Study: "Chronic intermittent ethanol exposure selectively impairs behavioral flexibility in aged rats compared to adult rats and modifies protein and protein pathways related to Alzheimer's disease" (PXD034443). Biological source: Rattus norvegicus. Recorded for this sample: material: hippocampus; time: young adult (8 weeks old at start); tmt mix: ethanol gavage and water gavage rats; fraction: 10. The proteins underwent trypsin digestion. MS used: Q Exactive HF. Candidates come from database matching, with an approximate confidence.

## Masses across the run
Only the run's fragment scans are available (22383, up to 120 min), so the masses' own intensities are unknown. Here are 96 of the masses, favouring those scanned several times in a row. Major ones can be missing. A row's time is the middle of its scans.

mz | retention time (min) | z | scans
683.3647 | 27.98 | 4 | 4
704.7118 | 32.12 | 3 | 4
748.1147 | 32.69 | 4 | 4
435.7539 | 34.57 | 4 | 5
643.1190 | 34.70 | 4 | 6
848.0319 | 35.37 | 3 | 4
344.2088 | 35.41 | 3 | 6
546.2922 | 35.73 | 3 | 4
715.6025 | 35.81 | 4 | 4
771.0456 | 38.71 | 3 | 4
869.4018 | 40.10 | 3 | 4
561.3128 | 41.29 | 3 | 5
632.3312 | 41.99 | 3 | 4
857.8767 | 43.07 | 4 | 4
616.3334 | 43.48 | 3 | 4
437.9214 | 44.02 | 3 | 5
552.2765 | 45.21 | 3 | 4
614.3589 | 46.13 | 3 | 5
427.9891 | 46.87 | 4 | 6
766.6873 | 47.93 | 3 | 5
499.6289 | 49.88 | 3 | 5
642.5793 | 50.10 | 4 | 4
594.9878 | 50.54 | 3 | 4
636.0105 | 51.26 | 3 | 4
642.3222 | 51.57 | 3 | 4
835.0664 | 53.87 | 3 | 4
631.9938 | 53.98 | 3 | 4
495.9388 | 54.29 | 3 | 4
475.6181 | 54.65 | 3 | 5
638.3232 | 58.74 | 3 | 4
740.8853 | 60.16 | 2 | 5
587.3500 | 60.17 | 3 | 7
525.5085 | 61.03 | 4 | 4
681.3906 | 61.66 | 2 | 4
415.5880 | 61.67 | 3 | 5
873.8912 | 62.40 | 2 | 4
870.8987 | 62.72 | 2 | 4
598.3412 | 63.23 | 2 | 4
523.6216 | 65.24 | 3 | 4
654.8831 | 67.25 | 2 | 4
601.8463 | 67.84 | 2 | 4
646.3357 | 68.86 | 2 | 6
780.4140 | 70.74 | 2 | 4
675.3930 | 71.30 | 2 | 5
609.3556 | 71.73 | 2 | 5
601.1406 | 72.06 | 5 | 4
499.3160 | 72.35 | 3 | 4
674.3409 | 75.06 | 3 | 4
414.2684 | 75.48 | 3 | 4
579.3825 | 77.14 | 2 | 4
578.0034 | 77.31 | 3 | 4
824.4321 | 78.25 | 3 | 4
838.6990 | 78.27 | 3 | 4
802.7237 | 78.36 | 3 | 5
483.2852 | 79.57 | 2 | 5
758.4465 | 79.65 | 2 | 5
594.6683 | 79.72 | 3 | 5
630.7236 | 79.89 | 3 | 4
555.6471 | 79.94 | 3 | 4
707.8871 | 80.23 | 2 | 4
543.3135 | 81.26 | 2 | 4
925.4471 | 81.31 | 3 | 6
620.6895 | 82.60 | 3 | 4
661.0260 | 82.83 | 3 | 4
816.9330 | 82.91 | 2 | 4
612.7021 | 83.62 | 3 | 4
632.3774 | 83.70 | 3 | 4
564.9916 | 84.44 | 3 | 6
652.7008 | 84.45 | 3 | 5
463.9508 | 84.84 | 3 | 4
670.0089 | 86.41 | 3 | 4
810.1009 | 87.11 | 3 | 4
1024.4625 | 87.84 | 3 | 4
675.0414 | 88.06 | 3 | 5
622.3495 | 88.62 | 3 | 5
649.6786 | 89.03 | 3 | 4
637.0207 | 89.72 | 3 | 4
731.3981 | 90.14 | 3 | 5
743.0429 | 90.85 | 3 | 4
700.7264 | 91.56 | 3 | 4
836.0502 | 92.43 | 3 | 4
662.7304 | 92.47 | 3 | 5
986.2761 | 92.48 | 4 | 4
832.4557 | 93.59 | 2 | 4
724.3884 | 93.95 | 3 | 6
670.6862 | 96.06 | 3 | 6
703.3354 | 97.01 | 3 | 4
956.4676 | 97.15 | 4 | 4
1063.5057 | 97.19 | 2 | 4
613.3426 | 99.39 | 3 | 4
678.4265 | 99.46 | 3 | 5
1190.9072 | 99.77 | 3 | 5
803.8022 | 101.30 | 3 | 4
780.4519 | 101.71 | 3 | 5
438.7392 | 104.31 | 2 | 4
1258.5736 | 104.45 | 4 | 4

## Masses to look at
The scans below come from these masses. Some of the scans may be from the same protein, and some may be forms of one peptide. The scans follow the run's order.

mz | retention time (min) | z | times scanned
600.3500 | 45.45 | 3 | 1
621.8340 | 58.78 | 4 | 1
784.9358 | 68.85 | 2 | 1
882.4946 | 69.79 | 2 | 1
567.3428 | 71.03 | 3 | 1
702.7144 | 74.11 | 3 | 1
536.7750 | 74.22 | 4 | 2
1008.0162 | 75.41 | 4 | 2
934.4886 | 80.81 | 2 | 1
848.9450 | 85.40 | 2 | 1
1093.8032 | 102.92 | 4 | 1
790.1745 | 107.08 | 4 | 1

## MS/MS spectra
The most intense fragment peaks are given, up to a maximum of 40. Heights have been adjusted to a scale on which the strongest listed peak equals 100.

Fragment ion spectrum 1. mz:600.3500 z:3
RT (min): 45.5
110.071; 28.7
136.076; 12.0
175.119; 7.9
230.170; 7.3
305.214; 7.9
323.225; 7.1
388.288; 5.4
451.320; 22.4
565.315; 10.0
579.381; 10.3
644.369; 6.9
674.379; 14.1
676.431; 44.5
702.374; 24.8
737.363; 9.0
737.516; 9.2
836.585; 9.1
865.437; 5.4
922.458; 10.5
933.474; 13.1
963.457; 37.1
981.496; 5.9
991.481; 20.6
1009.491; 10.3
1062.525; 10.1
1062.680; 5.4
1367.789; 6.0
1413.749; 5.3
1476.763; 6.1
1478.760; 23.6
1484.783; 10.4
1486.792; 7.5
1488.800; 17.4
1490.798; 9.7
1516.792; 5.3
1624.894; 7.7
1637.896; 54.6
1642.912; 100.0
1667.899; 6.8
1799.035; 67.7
Best candidate: (+304.21)-K(+304.21)VPEMSSVASR
Match probability: 90%
Fragment ions:
175.119 → y1
305.214 → whole tag
737.363 → y7
737.516 → b1
836.585 → b2
963.457 → y9
1062.525 → y10
1062.680 → b4
1367.789 → b7
1799.035 → p

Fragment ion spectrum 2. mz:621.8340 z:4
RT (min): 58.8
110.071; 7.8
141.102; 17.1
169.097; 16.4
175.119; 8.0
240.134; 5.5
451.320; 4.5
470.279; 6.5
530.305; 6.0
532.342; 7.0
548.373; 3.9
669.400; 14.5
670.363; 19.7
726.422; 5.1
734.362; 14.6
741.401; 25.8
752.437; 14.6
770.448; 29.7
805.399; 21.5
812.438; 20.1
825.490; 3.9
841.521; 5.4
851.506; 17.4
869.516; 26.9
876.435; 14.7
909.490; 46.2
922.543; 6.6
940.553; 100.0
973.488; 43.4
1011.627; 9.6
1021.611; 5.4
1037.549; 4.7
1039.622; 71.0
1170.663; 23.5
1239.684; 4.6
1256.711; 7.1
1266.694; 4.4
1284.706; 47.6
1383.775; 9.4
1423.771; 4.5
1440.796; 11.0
Best candidate: (+304.21)-GGLHTVAVMNVGAPAAGM(+15.99)NAAVR
Match probability: 99%
Fragment ions:
110.071 → Imm-H
141.102 → internal-AP-28
169.097 → internal-AP
175.119 → y1
240.134 → internal-APA
530.305 → y5
532.342 → b3
669.400 → b4
670.363 → y7-64
734.362 → y7
741.401 → y8-64
752.437 → b5-18
770.448 → b5
805.399 → y8
812.438 → y9-64
841.521 → a6
851.506 → b6-18
869.516 → b6
876.435 → y9
909.490 → y10-64
922.543 → b7-18
940.553 → b7
973.488 → y10
1011.627 → a8
1021.611 → b8-18
1037.549 → y12-64
1039.622 → b8
1170.663 → b9
1256.711 → a10
1266.694 → b10-18
1284.706 → b10
1383.775 → b11
1423.771 → b12-17
1440.796 → b12

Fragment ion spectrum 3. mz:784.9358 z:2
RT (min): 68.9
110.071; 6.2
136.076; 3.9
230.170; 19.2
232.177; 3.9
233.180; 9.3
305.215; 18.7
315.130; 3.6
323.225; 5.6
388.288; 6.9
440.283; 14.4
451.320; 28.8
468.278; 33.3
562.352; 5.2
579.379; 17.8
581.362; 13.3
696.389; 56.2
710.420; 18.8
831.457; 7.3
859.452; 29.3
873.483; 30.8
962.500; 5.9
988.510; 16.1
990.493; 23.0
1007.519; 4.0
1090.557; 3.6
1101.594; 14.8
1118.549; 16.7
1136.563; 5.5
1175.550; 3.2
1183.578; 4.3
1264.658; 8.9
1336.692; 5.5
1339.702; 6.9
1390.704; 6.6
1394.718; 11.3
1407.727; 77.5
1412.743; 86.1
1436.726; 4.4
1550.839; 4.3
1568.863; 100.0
Best candidate: (+304.21)-YLDYMQK(+304.21)
Match probability: 99%
Fragment ions:
136.076 → Imm-Y
305.215 → whole tag
440.283 → a1
451.320 → y1
468.278 → b1
562.352 → y2-17
579.379 → y2
581.362 → b2
696.389 → b3
710.420 → y3
831.457 → a4
859.452 → b4
873.483 → y4
962.500 → a5
988.510 → y5
990.493 → b5
1090.557 → a6
1101.594 → y6
1118.549 → b6
1568.863 → p

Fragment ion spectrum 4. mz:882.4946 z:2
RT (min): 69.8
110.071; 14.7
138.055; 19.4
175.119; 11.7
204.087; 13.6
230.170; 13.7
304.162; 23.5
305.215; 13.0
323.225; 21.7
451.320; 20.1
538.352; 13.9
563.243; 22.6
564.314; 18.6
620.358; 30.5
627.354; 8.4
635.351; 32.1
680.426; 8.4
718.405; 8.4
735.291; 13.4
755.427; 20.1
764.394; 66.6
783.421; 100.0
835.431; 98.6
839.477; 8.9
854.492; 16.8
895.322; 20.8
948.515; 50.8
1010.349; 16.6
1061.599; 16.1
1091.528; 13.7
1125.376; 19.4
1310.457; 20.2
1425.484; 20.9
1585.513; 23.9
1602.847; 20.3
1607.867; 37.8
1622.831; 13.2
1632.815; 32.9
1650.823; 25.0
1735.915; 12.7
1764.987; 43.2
Best candidate: (+304.21)-TIYWTDAASK(+304.21)
Match probability: 90%
Fragment ions:
305.215 → whole tag
451.320 → y1
538.352 → y2
680.426 → y4

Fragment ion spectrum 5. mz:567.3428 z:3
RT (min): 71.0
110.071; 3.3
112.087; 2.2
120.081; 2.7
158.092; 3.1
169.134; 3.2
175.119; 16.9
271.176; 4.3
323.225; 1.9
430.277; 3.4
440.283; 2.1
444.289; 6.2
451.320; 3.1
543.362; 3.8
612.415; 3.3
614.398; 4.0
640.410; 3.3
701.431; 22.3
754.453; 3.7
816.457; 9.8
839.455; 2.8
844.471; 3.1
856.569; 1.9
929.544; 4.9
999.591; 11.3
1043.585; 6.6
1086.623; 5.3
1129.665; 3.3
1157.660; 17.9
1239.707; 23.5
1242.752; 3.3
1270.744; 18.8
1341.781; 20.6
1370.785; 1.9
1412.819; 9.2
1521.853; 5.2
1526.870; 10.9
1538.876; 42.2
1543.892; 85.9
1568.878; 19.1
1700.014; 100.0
Best candidate: (+304.21)-RPVNLDSALAALR
Match probability: 99%
Fragment ions:
112.087 → Imm-R-17
158.092 → y1-17
175.119 → y1
271.176 → y2-17
430.277 → y4
543.362 → y5
614.398 → y6
640.410 → b3-17
701.431 → y7
754.453 → b4-17
816.457 → y8
929.544 → y9
999.591 → b6
1043.585 → y10
1086.623 → b7
1129.665 → a8
1157.660 → b8
1239.707 → y12
1242.752 → a9
1270.744 → b9
1341.781 → b10
1412.819 → b11
1700.014 → p

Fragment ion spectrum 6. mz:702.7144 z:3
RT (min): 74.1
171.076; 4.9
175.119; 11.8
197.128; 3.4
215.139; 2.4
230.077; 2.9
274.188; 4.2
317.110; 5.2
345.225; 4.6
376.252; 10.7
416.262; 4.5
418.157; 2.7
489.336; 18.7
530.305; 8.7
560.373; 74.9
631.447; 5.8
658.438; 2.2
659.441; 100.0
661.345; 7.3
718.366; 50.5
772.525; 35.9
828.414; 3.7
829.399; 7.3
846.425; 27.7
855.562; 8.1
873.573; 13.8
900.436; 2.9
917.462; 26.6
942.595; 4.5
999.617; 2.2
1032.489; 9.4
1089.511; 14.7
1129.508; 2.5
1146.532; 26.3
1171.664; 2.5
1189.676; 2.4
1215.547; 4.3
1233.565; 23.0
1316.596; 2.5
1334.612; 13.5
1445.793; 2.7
Best candidate: (+304.21)-AIAVLTSGGDAQGMNAAVR
Match probability: 99%
Fragment ions:
175.119 → y1
197.128 → internal-LT-18
215.139 → internal-LT
230.077 → internal-GGD
274.188 → y2
317.110 → internal-SGGD
345.225 → y3
376.252 → b1
416.262 → y4
489.336 → b2
530.305 → y5
560.373 → b3
631.447 → a4
659.441 → b4
661.345 → y6
718.366 → y7
772.525 → b5
829.399 → y8-17
846.425 → y8
855.562 → b6-18
873.573 → b6
900.436 → y9-17
917.462 → y9
942.595 → b7-18
999.617 → b8-18
1032.489 → y10
1089.511 → y11
1129.508 → y12-17
1146.532 → y12
1171.664 → b10-18
1189.676 → b10
1215.547 → y13-18
1233.565 → y13
1316.596 → y14-18
1334.612 → y14
1445.793 → b13

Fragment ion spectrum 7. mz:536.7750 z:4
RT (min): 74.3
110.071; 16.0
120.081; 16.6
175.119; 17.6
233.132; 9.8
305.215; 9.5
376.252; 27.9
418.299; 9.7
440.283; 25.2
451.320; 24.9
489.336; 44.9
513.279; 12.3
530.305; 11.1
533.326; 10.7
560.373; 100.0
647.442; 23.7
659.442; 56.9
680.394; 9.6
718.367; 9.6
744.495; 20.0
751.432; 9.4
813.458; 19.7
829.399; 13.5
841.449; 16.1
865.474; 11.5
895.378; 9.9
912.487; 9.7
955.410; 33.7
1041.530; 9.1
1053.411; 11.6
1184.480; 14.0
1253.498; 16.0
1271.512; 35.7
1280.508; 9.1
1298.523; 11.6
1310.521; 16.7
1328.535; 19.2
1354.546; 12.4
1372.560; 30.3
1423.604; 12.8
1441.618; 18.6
Against scan 6, the neutral mass is about 37.95 Da heavier. Shared peaks include that scan's b1, b2, b3, b4, y1, y5 and y7. Moved by the same mass: that scan's y12 to 1184.480, y13 to 1271.512, y14 to 1372.560.
Best candidate: (+304.21)-AIAVLTSGGDAQGMNAAVR with a calcium ion in place of two protons (+37.947 Da); the site is not settled
Match probability: 90%
Fragment ions:
175.119 → y1
305.215 → whole tag
376.252 → b1
489.336 → b2
513.279 → y5-17
530.305 → y5
560.373 → b3
659.442 → b4
718.367 → y7
829.399 → y8-17
1053.411 → y10-17
1184.480 → y12
1253.498 → y13-18
1271.512 → y13
1354.546 → y14-18
1372.560 → y14

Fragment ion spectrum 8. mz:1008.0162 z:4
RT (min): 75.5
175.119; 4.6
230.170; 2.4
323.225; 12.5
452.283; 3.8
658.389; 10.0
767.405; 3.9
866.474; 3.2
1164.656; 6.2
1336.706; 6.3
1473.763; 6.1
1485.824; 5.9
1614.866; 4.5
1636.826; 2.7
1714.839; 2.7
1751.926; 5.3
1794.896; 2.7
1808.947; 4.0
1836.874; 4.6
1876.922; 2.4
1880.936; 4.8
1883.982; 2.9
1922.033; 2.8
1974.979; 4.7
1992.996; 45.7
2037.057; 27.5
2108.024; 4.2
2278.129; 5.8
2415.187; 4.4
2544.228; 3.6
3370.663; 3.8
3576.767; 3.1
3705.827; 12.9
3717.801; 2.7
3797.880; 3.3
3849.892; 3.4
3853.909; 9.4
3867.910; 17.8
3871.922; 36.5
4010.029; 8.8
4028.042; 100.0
Best candidate: no peptide assigned

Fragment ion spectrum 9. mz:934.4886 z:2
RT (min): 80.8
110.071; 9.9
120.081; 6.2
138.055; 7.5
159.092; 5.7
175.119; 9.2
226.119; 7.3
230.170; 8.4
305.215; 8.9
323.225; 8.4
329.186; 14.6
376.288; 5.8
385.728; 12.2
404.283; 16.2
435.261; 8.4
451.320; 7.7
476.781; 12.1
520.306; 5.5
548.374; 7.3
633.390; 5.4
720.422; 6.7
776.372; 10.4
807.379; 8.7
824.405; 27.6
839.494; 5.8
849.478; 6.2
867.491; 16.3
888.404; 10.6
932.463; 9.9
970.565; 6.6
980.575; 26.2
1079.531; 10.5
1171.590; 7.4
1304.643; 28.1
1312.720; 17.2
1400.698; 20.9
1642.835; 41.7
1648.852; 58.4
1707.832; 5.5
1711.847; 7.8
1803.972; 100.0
Best candidate: (+304.21)-VTQSFLPPGWEM(+15.99)R
Match probability: 98%
Fragment ions:
120.081 → Imm-F
159.092 → Imm-W
175.119 → y1
305.215 → whole tag
376.288 → a1
404.283 → b1
633.390 → b3
720.422 → b4
824.405 → y7-64
839.494 → a5
849.478 → b5-18
867.491 → b5
888.404 → y7
980.575 → b6
1171.590 → y10-64
1400.698 → y12-64

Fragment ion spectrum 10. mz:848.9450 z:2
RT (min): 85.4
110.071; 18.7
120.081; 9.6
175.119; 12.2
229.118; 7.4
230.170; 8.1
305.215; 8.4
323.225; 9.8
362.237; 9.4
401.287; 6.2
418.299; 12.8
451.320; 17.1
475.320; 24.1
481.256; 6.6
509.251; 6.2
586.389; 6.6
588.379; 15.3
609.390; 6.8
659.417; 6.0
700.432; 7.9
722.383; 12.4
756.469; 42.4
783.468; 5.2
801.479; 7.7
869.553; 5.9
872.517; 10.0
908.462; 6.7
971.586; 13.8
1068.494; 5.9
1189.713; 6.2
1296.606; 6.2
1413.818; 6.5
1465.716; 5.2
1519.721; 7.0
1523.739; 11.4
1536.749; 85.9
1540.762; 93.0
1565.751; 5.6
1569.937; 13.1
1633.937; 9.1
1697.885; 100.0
Best candidate: (+304.21)-GC(+57.02)SIWC(+57.02)VELIR
Match probability: 90%
Fragment ions:
175.119 → y1
305.215 → whole tag
362.237 → b1
401.287 → y3
722.383 → b4
908.462 → b5
1068.494 → b6
1296.606 → b8

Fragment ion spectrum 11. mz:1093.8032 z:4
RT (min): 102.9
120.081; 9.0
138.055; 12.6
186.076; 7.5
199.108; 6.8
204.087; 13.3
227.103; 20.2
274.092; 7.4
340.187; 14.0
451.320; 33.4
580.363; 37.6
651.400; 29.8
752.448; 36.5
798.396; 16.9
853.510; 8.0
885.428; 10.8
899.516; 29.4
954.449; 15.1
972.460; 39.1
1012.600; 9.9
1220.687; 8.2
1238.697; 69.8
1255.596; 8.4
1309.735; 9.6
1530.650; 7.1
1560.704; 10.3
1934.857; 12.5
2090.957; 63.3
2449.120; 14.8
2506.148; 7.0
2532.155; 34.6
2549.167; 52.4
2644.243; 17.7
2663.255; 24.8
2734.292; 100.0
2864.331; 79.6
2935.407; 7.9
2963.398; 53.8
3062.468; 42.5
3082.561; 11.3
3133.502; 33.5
Best candidate: (+304.21)-DSYGASSPWC(+57.02)DYQLRPNFTIAMVVAPELFTAEK(+304.21)
Match probability: 99%
Fragment ions:
120.081 → Imm-F
199.108 → internal-PE-28
227.103 → internal-PE
340.187 → internal-PEL
451.320 → y1
580.363 → y2
651.400 → y3
752.448 → y4
798.396 → b5
885.428 → b6
899.516 → y5
954.449 → b7-18
972.460 → b7
1012.600 → y6
1220.687 → y8-18
1238.697 → y8
1255.596 → b9
1309.735 → y9
1530.650 → b11
1934.857 → b14
2090.957 → b15
2449.120 → b18
2532.155 → b19-18
2663.255 → b20
2734.292 → b21

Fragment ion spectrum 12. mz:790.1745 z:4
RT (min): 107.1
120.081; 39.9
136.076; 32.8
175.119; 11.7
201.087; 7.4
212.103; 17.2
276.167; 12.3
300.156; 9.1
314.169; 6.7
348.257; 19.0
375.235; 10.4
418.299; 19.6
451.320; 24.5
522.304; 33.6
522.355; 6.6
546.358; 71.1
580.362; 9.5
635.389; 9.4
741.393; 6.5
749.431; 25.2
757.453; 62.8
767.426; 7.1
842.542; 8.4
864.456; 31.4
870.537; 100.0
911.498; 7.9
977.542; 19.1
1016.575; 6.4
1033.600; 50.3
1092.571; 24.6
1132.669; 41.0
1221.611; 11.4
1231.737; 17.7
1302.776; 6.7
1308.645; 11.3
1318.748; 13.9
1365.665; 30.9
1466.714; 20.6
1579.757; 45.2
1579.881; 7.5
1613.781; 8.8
Best candidate: (+304.21)-LQPNLYVVAELFTGSEDLDNIFVTR
Match probability: 99%
Fragment ions:
120.081 → Imm-F
136.076 → Imm-Y
175.119 → y1
201.087 → internal-AE
212.103 → internal-PN
276.167 → y2
300.156 → internal-VAE
314.169 → internal-AEL
375.235 → y3
418.299 → b1
522.304 → y4
546.358 → b2
635.389 → y5
749.431 → y6
757.453 → b4
842.542 → a5
864.456 → y7
870.537 → b5
977.542 → y8
1016.575 → b6-17
1033.600 → b6
1092.571 → y9
1132.669 → b7
1221.611 → y10
1231.737 → b8
1302.776 → b9
1308.645 → y11
1365.665 → y12
1466.714 → y13
1613.781 → y14

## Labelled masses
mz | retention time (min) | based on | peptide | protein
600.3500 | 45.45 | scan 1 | (+304.21)-K(+304.21)VPEMSSVASR | Ppip5k2
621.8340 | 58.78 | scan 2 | (+304.21)-GGLHTVAVMNVGAPAAGM(+15.99)NAAVR | Pfkm
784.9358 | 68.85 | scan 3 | (+304.21)-YLDYMQK(+304.21) | Lactb
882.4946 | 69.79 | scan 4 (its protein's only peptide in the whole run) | (+304.21)-TIYWTDAASK(+304.21) | Vldlr (rests on one peptide)
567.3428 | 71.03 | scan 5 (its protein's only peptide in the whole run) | (+304.21)-RPVNLDSALAALR | Fam89b (rests on one peptide)
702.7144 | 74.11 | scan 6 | (+304.21)-AIAVLTSGGDAQGMNAAVR | a variant or close relative of Pfkm
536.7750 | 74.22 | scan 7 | (+304.21)-AIAVLTSGGDAQGMNAAVR, carrying a calcium ion in place of two protons (+37.947 Da) at an undetermined site | a variant or close relative of Pfkm
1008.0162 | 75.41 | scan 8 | unknown | -
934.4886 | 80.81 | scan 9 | (+304.21)-VTQSFLPPGWEM(+15.99)R | Nedd4l
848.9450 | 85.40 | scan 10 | (+304.21)-GC(+57.02)SIWC(+57.02)VELIR | Qng1
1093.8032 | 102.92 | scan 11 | (+304.21)-DSYGASSPWC(+57.02)DYQLRPNFTIAMVVAPELFTAEK(+304.21) | Agl
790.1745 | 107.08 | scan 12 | (+304.21)-LQPNLYVVAELFTGSEDLDNIFVTR | Agl

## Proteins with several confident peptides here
- Scans 2, 6 and 7: 2 peptides of ATP-dependent 6-phosphofructokinase, muscle type (Pfkm, P47858) or of its close relatives.
- Scans 11 and 12: 2 peptides of Glycogen debranching enzyme (Agl, A6HVA9). These scans cover residues 546-570 and 1364-1396 of its 1532 residues.